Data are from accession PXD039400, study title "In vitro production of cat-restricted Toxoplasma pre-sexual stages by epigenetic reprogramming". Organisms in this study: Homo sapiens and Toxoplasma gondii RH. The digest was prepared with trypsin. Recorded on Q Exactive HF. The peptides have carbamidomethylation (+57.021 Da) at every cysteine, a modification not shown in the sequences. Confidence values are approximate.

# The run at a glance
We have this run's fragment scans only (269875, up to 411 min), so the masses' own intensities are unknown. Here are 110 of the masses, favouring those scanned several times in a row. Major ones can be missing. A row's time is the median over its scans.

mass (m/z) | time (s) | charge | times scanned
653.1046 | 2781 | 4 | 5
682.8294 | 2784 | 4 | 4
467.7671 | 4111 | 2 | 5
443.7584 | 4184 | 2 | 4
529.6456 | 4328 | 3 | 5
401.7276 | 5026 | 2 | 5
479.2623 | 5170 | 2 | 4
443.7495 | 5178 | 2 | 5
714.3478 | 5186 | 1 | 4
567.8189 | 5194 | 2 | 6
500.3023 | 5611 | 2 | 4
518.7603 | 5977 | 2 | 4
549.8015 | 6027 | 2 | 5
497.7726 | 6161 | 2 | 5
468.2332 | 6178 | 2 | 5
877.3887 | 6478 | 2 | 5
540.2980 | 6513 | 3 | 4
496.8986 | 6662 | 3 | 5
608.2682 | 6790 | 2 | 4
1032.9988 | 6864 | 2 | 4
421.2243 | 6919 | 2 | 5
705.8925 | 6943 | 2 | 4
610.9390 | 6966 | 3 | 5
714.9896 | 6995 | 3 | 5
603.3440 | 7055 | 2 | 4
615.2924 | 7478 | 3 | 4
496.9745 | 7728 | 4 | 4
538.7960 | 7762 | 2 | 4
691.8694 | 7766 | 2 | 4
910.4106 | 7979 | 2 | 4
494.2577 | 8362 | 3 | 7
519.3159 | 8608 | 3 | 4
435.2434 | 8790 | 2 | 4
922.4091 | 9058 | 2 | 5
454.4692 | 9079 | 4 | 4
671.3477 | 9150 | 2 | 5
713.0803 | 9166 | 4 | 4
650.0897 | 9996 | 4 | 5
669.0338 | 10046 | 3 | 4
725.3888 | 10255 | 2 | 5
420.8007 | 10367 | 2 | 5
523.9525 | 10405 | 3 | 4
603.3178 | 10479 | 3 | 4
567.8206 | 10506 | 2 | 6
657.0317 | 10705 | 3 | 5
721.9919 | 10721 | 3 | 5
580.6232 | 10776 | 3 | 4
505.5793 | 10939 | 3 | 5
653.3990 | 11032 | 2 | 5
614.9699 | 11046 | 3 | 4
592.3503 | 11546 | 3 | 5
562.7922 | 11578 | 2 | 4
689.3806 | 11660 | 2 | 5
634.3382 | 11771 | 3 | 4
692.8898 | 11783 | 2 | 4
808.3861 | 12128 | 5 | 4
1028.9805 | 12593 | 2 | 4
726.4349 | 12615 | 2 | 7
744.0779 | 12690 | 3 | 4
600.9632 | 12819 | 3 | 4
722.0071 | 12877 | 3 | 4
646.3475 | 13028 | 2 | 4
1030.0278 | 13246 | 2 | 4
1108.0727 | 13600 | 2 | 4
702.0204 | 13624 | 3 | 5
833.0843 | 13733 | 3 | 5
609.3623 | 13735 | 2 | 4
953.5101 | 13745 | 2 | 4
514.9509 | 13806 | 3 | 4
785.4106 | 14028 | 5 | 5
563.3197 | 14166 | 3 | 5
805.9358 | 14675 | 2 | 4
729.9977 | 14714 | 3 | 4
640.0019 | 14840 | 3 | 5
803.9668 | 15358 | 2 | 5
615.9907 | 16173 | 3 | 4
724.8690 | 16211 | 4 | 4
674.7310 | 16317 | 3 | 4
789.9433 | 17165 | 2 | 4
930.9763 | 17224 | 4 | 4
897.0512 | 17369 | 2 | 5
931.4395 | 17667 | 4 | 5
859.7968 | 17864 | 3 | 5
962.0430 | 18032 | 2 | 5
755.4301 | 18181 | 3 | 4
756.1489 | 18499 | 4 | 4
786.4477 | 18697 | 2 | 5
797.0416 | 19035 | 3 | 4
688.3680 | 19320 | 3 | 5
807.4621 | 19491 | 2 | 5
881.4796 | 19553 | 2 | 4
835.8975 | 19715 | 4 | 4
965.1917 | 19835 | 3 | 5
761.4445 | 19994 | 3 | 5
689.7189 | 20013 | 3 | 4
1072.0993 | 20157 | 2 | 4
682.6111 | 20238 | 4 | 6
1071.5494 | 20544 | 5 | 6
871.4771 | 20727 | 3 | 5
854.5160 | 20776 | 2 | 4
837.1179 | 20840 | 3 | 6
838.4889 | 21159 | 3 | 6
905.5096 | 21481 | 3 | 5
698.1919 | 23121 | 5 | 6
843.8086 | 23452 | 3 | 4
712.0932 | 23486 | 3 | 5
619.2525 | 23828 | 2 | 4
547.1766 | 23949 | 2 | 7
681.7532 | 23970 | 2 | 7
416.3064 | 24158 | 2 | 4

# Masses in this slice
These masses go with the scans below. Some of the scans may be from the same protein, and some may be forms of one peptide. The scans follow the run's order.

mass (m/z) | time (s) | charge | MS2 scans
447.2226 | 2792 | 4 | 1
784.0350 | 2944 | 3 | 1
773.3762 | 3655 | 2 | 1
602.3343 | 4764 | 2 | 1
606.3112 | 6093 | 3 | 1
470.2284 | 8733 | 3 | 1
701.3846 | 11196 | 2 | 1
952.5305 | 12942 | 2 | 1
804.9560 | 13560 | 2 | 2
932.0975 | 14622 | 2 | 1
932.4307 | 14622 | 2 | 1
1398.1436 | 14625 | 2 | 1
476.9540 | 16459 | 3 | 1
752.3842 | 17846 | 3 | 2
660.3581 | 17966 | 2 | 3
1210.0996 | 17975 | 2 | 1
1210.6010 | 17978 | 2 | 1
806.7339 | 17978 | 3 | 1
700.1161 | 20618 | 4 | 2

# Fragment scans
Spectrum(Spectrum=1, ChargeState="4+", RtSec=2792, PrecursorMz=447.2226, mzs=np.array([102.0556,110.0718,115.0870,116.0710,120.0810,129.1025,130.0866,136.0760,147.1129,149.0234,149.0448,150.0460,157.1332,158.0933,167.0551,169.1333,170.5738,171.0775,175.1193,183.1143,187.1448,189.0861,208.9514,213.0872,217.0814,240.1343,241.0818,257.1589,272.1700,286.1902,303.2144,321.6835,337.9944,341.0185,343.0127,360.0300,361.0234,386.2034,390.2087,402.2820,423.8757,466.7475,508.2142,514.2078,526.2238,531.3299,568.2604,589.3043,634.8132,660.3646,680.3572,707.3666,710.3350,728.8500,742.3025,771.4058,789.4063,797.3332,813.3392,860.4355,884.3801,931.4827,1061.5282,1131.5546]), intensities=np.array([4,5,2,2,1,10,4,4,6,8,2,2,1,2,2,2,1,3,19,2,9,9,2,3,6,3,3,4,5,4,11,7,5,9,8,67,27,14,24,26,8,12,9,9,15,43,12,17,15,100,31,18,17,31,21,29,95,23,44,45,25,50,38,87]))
Ion assignments:
102.0556: immonium E
110.0718: immonium H
158.0933: y1-NH3
171.0775: int. TS-H2O
175.1193: y1
183.1143: b2-H2O
189.0861: int. TS
217.0814: int. SE
257.1589: y4-H2O²⁺
286.1902: y2-NH3
303.2144: y2
321.6835: y5-H2O²⁺
386.2034: y6-H2O²⁺
402.2820: y3
531.3299: y4
634.8132: y11²⁺
660.3646: y5
728.8500: y13²⁺
771.4058: y6-H2O
789.4063: y6
860.4355: y7
931.4827: y8
1131.5546: y10
Proposed peptide: LSETSHAEAAEEEVKR
Confidence: very strong, 99%

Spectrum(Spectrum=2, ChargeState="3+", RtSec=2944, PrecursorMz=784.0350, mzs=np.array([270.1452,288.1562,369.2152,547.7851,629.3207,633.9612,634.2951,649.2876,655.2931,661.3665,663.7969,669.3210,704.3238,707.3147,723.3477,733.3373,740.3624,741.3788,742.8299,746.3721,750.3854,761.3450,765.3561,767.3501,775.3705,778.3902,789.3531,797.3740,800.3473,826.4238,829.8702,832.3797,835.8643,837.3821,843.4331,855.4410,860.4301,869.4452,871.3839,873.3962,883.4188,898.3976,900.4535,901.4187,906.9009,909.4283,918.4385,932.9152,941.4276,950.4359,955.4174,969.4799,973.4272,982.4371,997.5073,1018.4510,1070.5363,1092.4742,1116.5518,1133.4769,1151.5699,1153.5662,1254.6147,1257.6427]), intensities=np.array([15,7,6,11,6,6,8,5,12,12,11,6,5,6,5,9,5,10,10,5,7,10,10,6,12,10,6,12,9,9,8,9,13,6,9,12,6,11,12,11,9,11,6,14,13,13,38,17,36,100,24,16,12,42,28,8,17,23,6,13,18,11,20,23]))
Ion assignments:
270.1452: b3-H2O
288.1562: b3
369.2152: b4-H2O
661.3665: y6
733.3373: y13²⁺
797.3740: y15²⁺
855.4410: y8
950.4359: y19-CH4SO²⁺
969.4799: y9
973.4272: y19-H2O²⁺
982.4371: y19²⁺
1070.5363: y10
1254.6147: y12-CH4SO
Proposed peptide: SVTVPGSEGAM(ox)TM(ox)TNGHSQTVAR
Confidence: strong, 90%

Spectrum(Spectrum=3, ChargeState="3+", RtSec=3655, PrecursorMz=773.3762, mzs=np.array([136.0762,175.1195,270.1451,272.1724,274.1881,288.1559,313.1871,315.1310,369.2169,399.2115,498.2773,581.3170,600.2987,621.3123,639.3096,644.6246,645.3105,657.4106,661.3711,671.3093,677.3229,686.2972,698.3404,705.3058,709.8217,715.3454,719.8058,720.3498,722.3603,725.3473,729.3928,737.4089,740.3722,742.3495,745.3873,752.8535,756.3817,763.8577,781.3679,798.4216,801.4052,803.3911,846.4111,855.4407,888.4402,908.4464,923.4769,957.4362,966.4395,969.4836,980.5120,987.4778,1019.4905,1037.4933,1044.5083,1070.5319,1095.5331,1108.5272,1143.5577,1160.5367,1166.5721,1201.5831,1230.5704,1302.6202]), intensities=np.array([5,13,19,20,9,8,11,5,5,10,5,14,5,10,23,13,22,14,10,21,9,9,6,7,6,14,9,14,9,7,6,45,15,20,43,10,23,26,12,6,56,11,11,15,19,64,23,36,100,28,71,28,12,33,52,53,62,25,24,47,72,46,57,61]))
Compared with scan 2, the neutral mass is about 31.98 Da lighter. Recurring here: that scan's b3, y6, y8, y9 and y10. Moved by the same mass, divided by the ion's charge: scan 2's y15²⁺ to 781.3679, y19²⁺ to 966.4395.
Ion assignments:
175.1195: y1
270.1451: b3-H2O
288.1559: b3
369.2169: b4-H2O
661.3711: y6
752.8535: y14²⁺
781.3679: y15²⁺
798.4216: y7
855.4407: y8
957.4362: y19-H2O²⁺
966.4395: y19²⁺
969.4836: y9
1070.5319: y10
1201.5831: y11
1302.6202: y12
Proposed peptide: SVTVPGSEGAMTMTNGHSQTVAR
Confidence: strong, 90%

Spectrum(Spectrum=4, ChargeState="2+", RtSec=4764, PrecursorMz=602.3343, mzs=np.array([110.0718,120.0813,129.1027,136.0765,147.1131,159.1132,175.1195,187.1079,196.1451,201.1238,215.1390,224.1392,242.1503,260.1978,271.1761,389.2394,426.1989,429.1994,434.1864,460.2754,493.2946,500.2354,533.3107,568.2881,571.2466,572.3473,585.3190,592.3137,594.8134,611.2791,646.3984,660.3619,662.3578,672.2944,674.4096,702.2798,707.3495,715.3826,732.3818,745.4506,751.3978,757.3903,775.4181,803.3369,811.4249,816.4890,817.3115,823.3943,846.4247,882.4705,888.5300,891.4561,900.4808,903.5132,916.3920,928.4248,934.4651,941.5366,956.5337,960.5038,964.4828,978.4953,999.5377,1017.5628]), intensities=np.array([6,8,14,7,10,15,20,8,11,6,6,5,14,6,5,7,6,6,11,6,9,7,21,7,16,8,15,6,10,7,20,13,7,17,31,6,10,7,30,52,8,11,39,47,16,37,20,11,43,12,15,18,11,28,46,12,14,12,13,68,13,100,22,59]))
Ion assignments:
129.1027: y1-H2O
147.1131: y1
159.1132: a2
187.1079: b2
389.2394: y3
674.4096: y6
745.4506: y7
816.4890: y8
903.5132: y9
999.5377: y10-H2O
1017.5628: y10
Proposed peptide: SVNSAAATLLEK
Confidence: very strong, 98%

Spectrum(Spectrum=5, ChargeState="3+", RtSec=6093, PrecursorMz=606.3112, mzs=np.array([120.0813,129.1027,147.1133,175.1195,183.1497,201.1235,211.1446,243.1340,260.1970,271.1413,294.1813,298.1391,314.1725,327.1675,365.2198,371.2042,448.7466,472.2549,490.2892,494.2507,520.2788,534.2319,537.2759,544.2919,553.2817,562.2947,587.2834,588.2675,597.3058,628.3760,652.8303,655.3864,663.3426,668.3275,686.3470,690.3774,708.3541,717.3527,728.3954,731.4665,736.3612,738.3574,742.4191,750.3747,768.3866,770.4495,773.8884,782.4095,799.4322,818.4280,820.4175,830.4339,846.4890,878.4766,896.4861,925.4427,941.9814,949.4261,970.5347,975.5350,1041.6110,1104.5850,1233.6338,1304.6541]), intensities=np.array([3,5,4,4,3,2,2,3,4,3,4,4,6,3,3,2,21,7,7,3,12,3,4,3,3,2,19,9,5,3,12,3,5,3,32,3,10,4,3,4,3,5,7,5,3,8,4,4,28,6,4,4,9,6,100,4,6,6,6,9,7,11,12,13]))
Ion assignments:
129.1027: y1-H2O
147.1133: y1
260.1970: y2
271.1413: b3
314.1725: int. LEA
490.2892: y4
652.8303: y11²⁺
708.3541: y12-H2O²⁺
717.3527: y12²⁺
731.4665: y6
773.8884: y13²⁺
846.4890: y7
975.5350: y8
1104.5850: y9
1233.6338: y10
1304.6541: y11
Proposed peptide: AAQLEAEEEDLKTELK
Confidence: very strong, 99%

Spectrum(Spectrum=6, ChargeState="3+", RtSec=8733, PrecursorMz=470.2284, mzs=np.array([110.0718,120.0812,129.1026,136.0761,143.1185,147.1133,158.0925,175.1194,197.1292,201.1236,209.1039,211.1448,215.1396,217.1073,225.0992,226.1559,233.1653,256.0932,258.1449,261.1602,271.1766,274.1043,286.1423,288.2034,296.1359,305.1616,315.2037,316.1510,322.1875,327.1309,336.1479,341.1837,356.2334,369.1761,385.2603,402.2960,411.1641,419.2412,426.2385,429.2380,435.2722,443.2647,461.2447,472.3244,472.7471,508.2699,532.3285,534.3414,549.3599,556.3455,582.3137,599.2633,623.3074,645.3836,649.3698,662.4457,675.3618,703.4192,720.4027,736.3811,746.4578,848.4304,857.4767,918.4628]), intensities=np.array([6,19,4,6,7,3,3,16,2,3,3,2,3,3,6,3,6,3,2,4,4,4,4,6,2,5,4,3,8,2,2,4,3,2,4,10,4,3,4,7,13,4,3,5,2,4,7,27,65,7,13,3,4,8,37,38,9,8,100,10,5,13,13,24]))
Ion assignments:
110.0718: immonium H
120.0812: immonium F
158.0925: y1-NH3
175.1194: y1
209.1039: int. HA
225.0992: int. SH
233.1653: int. LF-CO
261.1602: int. LF
286.1423: int. ADV
296.1359: int. SHA
305.1616: y2-NH3
322.1875: y2
411.1641: int. SHAD
429.2380: y7²⁺
435.2722: y3
472.7471: y8²⁺
534.3414: y4
649.3698: y5
720.4027: y6
857.4767: y7
Proposed peptide: EGMFSHADVLFR
Confidence: very strong, 99%

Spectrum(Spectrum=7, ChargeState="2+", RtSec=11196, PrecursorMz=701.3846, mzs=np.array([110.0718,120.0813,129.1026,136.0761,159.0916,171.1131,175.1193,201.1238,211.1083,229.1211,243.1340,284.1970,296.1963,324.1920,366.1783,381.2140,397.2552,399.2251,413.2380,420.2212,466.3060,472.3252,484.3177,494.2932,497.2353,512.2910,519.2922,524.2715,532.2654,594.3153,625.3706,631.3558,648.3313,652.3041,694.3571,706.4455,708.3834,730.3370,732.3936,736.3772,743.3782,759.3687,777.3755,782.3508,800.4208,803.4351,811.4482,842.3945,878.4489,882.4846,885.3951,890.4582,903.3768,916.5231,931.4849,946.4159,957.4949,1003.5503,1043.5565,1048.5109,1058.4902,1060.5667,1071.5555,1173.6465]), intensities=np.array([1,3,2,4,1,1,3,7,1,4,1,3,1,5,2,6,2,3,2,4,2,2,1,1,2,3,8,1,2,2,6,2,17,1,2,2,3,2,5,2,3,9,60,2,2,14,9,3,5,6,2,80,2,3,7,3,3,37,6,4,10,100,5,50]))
Ion assignments:
171.1131: int. LG
175.1193: y1
201.1238: a2
211.1083: b2-H2O
229.1211: b2
243.1340: int. IE
284.1970: int. LGL
324.1920: b3-H2O
381.2140: b4-H2O
399.2251: b4
413.2380: int. GLIE
420.2212: y4
494.2932: b5-H2O
519.2922: y5
648.3313: y6
759.3687: y7-H2O
777.3755: y7
890.4582: y8
1003.5503: y9
1060.5667: y10
1173.6465: y11
Proposed peptide: EVLGLIEEVSGTR
Confidence: very strong, 99%

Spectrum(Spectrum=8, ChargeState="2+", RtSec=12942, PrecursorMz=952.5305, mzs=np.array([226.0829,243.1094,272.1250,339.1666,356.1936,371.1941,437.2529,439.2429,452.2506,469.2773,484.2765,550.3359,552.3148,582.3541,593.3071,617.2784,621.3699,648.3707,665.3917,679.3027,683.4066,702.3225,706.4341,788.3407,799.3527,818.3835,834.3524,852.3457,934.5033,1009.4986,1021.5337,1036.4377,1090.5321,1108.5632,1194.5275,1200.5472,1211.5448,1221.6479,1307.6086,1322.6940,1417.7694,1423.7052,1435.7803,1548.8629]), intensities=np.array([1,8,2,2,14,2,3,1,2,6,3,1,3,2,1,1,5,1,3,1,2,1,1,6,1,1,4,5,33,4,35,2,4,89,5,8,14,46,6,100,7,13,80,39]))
Ion assignments:
226.0829: b2-NH3
243.1094: b2
272.1250: int. SSP
339.1666: b3-NH3
356.1936: b3
437.2529: y3
452.2506: b4-NH3
469.2773: b4
550.3359: y4
621.3699: y5
665.3917: b6-H2O
683.4066: b6
934.5033: y8
1021.5337: y9
1108.5632: y10
1221.6479: y11
1322.6940: y12
1417.7694: y13-H2O
1435.7803: y13
1548.8629: y14
Proposed peptide: NQLLLTLSSPSEAIYVR
Confidence: very strong, 99%

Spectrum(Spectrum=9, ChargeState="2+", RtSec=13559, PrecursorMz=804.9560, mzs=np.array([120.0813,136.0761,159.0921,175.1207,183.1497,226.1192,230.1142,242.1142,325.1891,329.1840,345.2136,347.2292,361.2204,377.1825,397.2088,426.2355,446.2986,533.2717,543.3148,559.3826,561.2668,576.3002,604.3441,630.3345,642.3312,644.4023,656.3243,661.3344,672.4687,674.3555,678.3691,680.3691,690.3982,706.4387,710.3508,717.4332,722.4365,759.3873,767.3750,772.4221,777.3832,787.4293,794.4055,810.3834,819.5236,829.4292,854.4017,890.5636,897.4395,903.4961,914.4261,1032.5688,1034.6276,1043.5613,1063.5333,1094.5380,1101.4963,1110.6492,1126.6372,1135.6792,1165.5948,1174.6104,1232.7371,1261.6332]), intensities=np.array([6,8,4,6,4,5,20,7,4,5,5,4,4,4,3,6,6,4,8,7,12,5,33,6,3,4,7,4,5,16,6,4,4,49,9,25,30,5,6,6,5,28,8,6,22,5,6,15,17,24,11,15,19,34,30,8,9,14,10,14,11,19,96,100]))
Ion assignments:
120.0813: immonium F
230.1142: b2
347.2292: y3
377.1825: b3
446.2986: y4
559.3826: y5
561.2668: int. PTSQF
672.4687: y6
674.3555: int. PTSQFI
690.3982: y12²⁺
1034.6276: y9
1135.6792: y10
1232.7371: y11
Proposed peptide: TQFPTSQFIIVSLK
Confidence: very strong, 99%
Likely also present: NPLTPQIAGPCPTCWLGSVSVR (3+, m/z 804.08): y1 175.1207, b3 325.1891, y3 361.2204, b4 426.2355, y6 604.3441, y9 1063.5333, y11 1261.6332

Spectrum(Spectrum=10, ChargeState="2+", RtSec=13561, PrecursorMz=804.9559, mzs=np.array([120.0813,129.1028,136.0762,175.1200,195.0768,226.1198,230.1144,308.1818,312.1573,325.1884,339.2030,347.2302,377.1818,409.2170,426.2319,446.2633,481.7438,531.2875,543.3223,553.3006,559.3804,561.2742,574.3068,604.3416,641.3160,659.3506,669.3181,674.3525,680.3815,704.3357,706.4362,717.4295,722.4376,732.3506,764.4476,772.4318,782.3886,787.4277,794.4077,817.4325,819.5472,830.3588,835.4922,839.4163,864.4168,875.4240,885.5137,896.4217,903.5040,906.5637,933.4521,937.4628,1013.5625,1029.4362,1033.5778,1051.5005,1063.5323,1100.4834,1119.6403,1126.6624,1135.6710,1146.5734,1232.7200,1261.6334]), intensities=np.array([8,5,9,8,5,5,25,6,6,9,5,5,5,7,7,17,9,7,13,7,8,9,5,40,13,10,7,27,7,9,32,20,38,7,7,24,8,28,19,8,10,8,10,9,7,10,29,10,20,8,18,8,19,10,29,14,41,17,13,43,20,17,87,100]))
The same precursor as scan 9 and at about the same time. Shared peaks include that scan's b2, b3, y3, y5, y10 and y11.
Ion assignments:
120.0813: immonium F
129.1028: y1-H2O
230.1144: b2
347.2302: y3
377.1818: b3
559.3804: y5
819.5472: y7
1135.6710: y10
1146.5734: b10-NH3
1232.7200: y11
Proposed peptide: TQFPTSQFIIVSLK
Confidence: strong, 90%
Likely also present: NPLTPQIAGPCPTCWLGSVSVR (3+, m/z 804.08): y1 175.1200, b3 325.1884, b4 426.2319, y6 604.3416, y7 717.4295, y8 903.5040, y9 1063.5323, y11 1261.6334

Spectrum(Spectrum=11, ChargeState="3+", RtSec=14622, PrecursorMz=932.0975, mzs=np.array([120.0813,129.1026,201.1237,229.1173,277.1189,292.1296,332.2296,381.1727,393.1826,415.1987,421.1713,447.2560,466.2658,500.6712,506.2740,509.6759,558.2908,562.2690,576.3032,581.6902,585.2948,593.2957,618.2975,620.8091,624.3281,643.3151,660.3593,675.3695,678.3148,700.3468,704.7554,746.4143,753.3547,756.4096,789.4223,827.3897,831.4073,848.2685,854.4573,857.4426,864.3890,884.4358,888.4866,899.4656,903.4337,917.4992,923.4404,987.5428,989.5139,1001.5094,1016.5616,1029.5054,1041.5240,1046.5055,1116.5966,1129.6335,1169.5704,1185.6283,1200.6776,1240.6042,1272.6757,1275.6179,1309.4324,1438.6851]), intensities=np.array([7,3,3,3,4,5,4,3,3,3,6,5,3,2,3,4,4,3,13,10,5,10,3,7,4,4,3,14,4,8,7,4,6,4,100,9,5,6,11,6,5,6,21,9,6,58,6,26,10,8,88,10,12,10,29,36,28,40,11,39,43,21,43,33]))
Ion assignments:
129.1026: y1-H2O
415.1987: int. PVSM
506.2740: y4
593.2957: y5
643.3151: int. PVSMLD
789.4223: y7
848.2685: b8
888.4866: y8
987.5428: y9
1116.5966: y10
1272.6757: y12
1309.4324: b12
Proposed peptide: SPEDDSGCCTAEVLGVEVVPVSMLDK as its M+1 isotope
Confidence: strong, 90%

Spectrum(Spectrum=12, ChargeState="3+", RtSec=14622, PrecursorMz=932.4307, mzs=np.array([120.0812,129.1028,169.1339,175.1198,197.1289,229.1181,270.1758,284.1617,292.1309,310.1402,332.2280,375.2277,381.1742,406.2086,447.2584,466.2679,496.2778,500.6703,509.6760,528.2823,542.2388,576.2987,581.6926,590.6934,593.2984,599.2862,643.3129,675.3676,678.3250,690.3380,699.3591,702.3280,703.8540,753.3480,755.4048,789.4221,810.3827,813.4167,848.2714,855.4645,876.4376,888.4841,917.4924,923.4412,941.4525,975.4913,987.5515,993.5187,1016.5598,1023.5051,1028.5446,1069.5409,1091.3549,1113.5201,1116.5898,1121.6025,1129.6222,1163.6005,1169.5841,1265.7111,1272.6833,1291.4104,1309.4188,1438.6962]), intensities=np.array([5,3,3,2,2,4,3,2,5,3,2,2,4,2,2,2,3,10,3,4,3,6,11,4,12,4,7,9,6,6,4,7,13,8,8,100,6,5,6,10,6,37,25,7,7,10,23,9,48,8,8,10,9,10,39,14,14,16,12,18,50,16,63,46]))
Ion assignments:
129.1028: y1-H2O
169.1339: int. VP-CO
197.1289: int. VP
229.1181: int. EV
284.1617: int. PVS
375.2277: y3
528.2823: int. PVSML
593.2984: y5
643.3129: int. PVSMLD
789.4221: y7
848.2714: b8
888.4841: y8
987.5515: y9
1091.3549: b10-H2O
1116.5898: y10
1272.6833: y12
1291.4104: b12-H2O
1309.4188: b12
Proposed peptide: SPEDDSGCCTAEVLGVEVVPVSMLDK as its M+2 isotope
Confidence: strong, 90%

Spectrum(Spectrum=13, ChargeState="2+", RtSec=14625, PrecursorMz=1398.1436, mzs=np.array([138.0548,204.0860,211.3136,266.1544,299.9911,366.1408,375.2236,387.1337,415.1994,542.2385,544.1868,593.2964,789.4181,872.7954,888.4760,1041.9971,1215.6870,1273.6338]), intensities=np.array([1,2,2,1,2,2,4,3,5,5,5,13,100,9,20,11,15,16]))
Ion assignments:
375.2236: y3
415.1994: int. PVSM
544.1868: b5
593.2964: y5
789.4181: y7
888.4760: y8
Proposed peptide: SPEDDSGCCTAEVLGVEVVPVSMLDK as its M+2 isotope
Confidence: weak, 60%

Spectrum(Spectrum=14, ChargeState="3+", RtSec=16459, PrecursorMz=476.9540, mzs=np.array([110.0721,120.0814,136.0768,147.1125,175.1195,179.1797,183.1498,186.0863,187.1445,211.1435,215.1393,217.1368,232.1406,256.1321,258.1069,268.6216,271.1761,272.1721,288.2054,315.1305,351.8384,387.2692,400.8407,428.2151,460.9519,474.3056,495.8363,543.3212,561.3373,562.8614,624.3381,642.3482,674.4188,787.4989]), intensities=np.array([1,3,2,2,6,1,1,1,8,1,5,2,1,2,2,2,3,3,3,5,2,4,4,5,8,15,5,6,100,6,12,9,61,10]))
Ion assignments:
175.1195: y1
186.0863: int. GQ
187.1445: a2
215.1393: b2
258.1069: int. QE
271.1761: y2-NH3
288.2054: y2
315.1305: int. GQE
387.2692: y3
428.2151: int. LGQE
474.3056: y4
543.3212: y5-H2O
561.3373: y5
624.3381: b6-H2O
642.3482: b6
674.4188: y6
787.4989: y7
Proposed peptide: TLLGQELLSSVIR
Confidence: very strong, 99%

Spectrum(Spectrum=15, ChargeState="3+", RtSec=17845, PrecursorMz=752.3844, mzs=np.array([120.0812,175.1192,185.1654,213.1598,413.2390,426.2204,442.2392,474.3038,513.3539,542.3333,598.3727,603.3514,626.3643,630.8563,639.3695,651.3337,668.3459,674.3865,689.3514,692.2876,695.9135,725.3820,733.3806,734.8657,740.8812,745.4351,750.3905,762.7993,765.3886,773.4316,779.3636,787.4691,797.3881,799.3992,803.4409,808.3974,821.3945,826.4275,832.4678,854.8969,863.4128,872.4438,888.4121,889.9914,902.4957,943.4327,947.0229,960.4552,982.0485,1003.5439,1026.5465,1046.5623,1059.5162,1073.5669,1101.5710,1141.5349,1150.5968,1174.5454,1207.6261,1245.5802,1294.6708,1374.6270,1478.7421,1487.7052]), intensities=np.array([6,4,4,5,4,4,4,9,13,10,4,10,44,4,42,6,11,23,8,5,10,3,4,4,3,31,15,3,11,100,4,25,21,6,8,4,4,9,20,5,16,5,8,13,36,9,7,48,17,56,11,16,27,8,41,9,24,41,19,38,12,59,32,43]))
Ion assignments:
175.1192: y1
185.1654: a2
213.1598: b2
413.2390: b4
426.2204: y3
668.3459: y5
797.3881: y6
808.3974: y13²⁺
863.4128: y14-H2O²⁺
943.4327: y7-NH3
960.4552: y7
1059.5162: y8
1174.5454: y9
1245.5802: y10
1374.6270: y11
1487.7052: y12
Proposed peptide: VLAEVQQLEADVYELEHNR
Confidence: very strong, 99%

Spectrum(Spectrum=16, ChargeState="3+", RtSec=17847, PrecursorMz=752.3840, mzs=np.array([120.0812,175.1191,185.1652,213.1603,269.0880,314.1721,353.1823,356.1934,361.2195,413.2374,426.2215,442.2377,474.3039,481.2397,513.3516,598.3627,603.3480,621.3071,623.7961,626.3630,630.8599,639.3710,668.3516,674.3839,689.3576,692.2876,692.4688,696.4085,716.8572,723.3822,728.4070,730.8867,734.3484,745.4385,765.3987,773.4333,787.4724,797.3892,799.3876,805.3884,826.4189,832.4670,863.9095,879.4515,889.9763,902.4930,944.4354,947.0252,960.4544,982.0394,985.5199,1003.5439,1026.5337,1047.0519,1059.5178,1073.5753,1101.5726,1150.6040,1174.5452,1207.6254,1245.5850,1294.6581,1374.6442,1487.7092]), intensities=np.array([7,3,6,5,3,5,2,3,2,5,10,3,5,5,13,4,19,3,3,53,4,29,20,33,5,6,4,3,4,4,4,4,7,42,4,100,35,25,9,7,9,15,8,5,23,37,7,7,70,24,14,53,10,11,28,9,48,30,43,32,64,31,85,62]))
The same precursor as scan 15 and at about the same time. Shared peaks include scan 15's y5, y6, y7, y8, y9, y10, y11 and y12.
Ion assignments:
175.1191: y1
185.1652: a2
213.1603: b2
314.1721: int. LAE
356.1934: int. VQQ
413.2374: b4
426.2215: y3
668.3516: y5
797.3892: y6
799.3876: y13-H2O²⁺
863.9095: y14-NH3²⁺
960.4544: y7
1059.5178: y8
1174.5452: y9
1245.5850: y10
1374.6442: y11
1487.7092: y12
Proposed peptide: VLAEVQQLEADVYELEHNR
Confidence: very strong, 99%

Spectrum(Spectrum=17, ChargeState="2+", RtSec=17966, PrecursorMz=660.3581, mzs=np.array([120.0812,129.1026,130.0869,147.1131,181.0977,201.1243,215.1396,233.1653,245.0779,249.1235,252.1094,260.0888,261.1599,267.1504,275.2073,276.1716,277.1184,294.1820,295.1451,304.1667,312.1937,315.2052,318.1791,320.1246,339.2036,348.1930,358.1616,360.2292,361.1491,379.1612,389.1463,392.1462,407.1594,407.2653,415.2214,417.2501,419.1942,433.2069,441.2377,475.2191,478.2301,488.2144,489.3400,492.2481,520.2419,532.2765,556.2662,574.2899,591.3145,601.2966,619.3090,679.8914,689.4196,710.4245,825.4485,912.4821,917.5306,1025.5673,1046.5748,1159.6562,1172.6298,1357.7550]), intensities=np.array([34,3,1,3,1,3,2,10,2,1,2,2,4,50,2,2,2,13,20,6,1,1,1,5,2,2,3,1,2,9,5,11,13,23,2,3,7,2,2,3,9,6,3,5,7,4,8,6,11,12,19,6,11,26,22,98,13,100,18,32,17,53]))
Ion assignments:
120.0812: immonium F
129.1026: y1-H2O
130.0869: y1-NH3
147.1131: y1
201.1243: int. LS
260.0888: int. SDG
267.1504: a2
276.1716: y2-H2O
294.1820: y2
295.1451: b2
304.1667: int. GFV
320.1246: int. DGF
348.1930: int. FLS
360.2292: int. FVL
407.1594: int. SDGF
407.2653: y3
417.2501: int. GFVL
419.1942: int. DGFV
710.4245: y6
825.4485: y7
912.4821: y8
1025.5673: y9
1172.6298: y10
Proposed peptide: FFLSDGFVLFK
Confidence: very strong, 99%
Likely also present: IFEDIPTLEDLAETLKK (3+, m/z 659.03): b2 261.1599, y2 275.2073, y4 489.3400, y6 689.4196, y8 917.5306, y9 1046.5748, y10 1159.6562, y12 1357.7550

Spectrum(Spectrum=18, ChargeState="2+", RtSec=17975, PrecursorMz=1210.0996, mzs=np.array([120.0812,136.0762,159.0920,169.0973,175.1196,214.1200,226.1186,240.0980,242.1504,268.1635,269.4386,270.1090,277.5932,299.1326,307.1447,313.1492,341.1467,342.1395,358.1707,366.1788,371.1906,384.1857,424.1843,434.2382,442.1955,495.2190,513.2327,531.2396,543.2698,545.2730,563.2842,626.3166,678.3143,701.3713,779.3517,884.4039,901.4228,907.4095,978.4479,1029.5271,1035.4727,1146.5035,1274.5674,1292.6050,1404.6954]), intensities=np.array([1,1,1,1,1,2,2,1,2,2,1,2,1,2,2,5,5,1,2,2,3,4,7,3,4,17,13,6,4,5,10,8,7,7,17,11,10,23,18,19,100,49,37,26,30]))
Ion assignments:
159.0920: immonium W
242.1504: int. LQ
270.1090: b3-H2O
341.1467: b4-H2O
371.1906: int. LQE
434.2382: y3
442.1955: b5-H2O
513.2327: b6-H2O
531.2396: b6
545.2730: y4-H2O
563.2842: y4
626.3166: b7-H2O
678.3143: y5
779.3517: y6
884.4039: b9-NH3
901.4228: b9
907.4095: y8
978.4479: y9
1035.4727: y10
1146.5035: y11-NH3
1274.5674: y12-NH3
1404.6954: y13
Proposed peptide: ESAATALQELLQQGAGATDEWTK as its M+1 isotope
Confidence: strong, 90%

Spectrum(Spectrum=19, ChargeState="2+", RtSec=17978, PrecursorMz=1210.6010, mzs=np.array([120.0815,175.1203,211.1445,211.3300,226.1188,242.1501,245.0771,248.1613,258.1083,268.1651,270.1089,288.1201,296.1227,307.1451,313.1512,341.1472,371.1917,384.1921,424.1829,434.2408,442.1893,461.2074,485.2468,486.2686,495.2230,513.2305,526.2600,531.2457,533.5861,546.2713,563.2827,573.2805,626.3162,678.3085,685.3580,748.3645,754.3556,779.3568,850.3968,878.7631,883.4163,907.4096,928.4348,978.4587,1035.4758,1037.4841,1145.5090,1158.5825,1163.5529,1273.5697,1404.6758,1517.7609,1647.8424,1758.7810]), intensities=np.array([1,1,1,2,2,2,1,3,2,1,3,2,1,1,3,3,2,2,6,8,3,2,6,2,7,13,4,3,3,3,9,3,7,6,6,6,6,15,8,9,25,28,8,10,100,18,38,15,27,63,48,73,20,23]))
Ion assignments:
242.1501: int. LQ
245.0771: int. DE
248.1613: y2
258.1083: int. QE
270.1089: b3-H2O
288.1201: b3
341.1472: b4-H2O
371.1917: int. LQE
434.2408: y3
442.1893: b5-H2O
513.2305: b6-H2O
531.2457: b6
563.2827: y4
626.3162: b7-H2O
678.3085: y5
779.3568: y6
850.3968: y7
883.4163: b9-H2O
907.4096: y8
978.4587: y9
1035.4758: y10
1273.5697: y12-H2O
1404.6758: y13
1517.7609: y14
Proposed peptide: ESAATALQELLQQGAGATDEWTK as its M+2 isotope
Confidence: very strong, 99%

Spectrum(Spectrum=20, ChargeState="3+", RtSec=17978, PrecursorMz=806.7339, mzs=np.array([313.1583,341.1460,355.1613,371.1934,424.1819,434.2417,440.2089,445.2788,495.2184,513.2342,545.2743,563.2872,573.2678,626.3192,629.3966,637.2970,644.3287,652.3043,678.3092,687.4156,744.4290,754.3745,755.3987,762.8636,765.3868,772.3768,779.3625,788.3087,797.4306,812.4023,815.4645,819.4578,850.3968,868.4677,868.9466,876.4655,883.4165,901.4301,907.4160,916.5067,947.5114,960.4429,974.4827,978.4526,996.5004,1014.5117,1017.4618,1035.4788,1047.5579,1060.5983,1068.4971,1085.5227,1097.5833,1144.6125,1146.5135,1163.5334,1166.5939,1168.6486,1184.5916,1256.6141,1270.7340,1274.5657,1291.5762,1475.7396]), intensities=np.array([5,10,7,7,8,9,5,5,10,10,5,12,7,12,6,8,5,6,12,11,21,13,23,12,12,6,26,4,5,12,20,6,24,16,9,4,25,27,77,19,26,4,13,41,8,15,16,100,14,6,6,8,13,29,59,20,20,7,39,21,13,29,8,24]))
Ion assignments:
341.1460: b4-H2O
371.1934: int. LQE
434.2417: y3
513.2342: b6-H2O
545.2743: y4-H2O
563.2872: y4
573.2678: y11-H2O²⁺
626.3192: b7-H2O
637.2970: y12-H2O²⁺
644.3287: b7
678.3092: y5
754.3745: b8-H2O
772.3768: b8
779.3625: y6
850.3968: y7
883.4165: b9-H2O
901.4301: b9
907.4160: y8
960.4429: y9-H2O
978.4526: y9
996.5004: b10-H2O
1014.5117: b10
1017.4618: y10-H2O
1035.4788: y10
1146.5135: y11-NH3
1163.5334: y11
1274.5657: y12-NH3
1291.5762: y12
Proposed peptide: ESAATALQELLQQGAGATDEWTK
Confidence: very strong, 99%

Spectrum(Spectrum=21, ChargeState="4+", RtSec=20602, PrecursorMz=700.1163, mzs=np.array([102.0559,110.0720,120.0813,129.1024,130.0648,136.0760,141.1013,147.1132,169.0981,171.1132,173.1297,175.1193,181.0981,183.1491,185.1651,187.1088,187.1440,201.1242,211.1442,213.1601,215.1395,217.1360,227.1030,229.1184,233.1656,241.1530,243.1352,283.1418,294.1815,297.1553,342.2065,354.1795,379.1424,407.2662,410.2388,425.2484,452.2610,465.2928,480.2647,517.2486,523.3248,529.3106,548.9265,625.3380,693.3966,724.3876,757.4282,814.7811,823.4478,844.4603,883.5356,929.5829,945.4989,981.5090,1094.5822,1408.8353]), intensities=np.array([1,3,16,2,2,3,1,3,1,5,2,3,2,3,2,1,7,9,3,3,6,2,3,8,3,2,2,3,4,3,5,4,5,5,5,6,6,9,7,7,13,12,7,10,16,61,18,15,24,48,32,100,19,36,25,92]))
Ion assignments:
102.0559: immonium E
110.0720: immonium H
120.0813: immonium F
129.1024: y1-H2O
147.1132: y1
187.1088: y3²⁺
187.1440: a2
215.1395: b2
283.1418: int. PAGG
354.1795: int. PAGGA
379.1424: int. CAF
529.3106: y4
724.3876: y14²⁺
757.4282: y6
823.4478: y16²⁺
844.4603: y7
981.5090: y8
1094.5822: y9
Proposed peptide: TLLDALCAFFPTPAGGALHSLDRPEK
Confidence: strong, 90%

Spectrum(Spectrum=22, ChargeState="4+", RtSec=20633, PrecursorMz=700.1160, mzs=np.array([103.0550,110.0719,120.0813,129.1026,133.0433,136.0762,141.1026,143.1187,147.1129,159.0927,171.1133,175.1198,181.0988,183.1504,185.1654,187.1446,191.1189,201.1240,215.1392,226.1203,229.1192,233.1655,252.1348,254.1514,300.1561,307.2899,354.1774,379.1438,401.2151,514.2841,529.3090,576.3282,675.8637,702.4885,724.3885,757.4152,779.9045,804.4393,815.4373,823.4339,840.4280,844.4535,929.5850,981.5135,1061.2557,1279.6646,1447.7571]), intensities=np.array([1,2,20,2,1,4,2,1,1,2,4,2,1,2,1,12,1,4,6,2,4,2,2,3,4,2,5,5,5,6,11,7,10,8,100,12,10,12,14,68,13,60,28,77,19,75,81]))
Same precursor as scan 21. The peaks in common include that scan's b2, y1, y4, y6, y7, y8, y14²⁺ and y16²⁺.
Ion assignments:
110.0719: immonium H
120.0813: immonium F
129.1026: y1-H2O
133.0433: immonium C(cam)
147.1129: y1
187.1446: a2
201.1240: int. SL
215.1392: b2
226.1203: int. PAG
229.1192: int. LD
300.1561: int. LDA
354.1774: int. PAGGA
379.1438: int. CAF
514.2841: b5
529.3090: y4
675.8637: y13²⁺
724.3885: y14²⁺
757.4152: y6
823.4339: y16²⁺
840.4280: b8-H2O
844.4535: y7
981.5135: y8
1279.6646: y12
1447.7571: b13
Proposed peptide: TLLDALCAFFPTPAGGALHSLDRPEK
Confidence: strong, 90%

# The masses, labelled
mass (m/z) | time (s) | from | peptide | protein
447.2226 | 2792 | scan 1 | LSETSHAEAAEEEVKR | Structural maintenance of chromosomes protein (V4ZBY8)
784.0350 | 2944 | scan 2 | SVTVPGSEGAM(ox)TM(ox)TNGHSQTVAR | ATP synthase (B6KEJ0)
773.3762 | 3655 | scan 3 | SVTVPGSEGAMTMTNGHSQTVAR | ATP synthase (B6KEJ0)
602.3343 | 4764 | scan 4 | SVNSAAATLLEK | Structural maintenance of chromosomes protein (V4ZBY8)
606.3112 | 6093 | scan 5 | AAQLEAEEEDLKTELK | Structural maintenance of chromosomes protein (V4ZBY8)
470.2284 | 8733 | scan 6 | EGMFSHADVLFR | Structural maintenance of chromosomes protein (V4ZBY8)
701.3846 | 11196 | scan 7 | EVLGLIEEVSGTR | Structural maintenance of chromosomes protein (V4ZBY8)
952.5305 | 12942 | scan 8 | NQLLLTLSSPSEAIYVR | ATP synthase (B6KEJ0)
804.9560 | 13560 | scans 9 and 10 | TQFPTSQFIIVSLK | Structural maintenance of chromosomes protein (V4ZBY8)
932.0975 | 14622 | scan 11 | SPEDDSGCCTAEVLGVEVVPVSMLDK as its M+1 isotope | ATP synthase (B6KEJ0)
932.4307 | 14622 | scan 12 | SPEDDSGCCTAEVLGVEVVPVSMLDK as its M+2 isotope | ATP synthase (B6KEJ0)
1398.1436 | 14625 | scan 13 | SPEDDSGCCTAEVLGVEVVPVSMLDK as its M+2 isotope (uncertain) | ATP synthase (B6KEJ0), if the peptide is right
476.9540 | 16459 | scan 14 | TLLGQELLSSVIR | ATP synthase (B6KEJ0)
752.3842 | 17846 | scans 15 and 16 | VLAEVQQLEADVYELEHNR | Structural maintenance of chromosomes protein (V4ZBY8)
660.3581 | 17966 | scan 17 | FFLSDGFVLFK | ATP synthase (B6KEJ0)
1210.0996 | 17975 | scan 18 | ESAATALQELLQQGAGATDEWTK as its M+1 isotope | ATP synthase (B6KEJ0)
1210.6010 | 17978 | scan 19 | ESAATALQELLQQGAGATDEWTK as its M+2 isotope | ATP synthase (B6KEJ0)
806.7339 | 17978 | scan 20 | ESAATALQELLQQGAGATDEWTK | ATP synthase (B6KEJ0)
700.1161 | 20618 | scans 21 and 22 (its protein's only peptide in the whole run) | TLLDALCAFFPTPAGGALHSLDRPEK | Ubiquitin-conjugating enzyme E2, putative (A0A125YHJ6) (rests on one peptide)

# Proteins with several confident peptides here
- Scans 1, 4, 5, 6, 7, 9, 10, 15 and 16: 7 peptides of Structural maintenance of chromosomes protein (BN1205_054600, V4ZBY8, Toxoplasma gondii). These scans cover residues 163-175, 355-370, 409-424, 782-800, 995-1006 and 1146-1171 of its 1225 residues.
- Scans 2, 3, 8, 11, 12, 14, 17, 18, 19 and 20: 6 peptides of ATP synthase (TGVEG_226000, B6KEJ0, Toxoplasma gondii). These scans cover residues 43-59, 64-86, 106-165 and 168-180 of its 183 residues. Scan 13 may belong here too.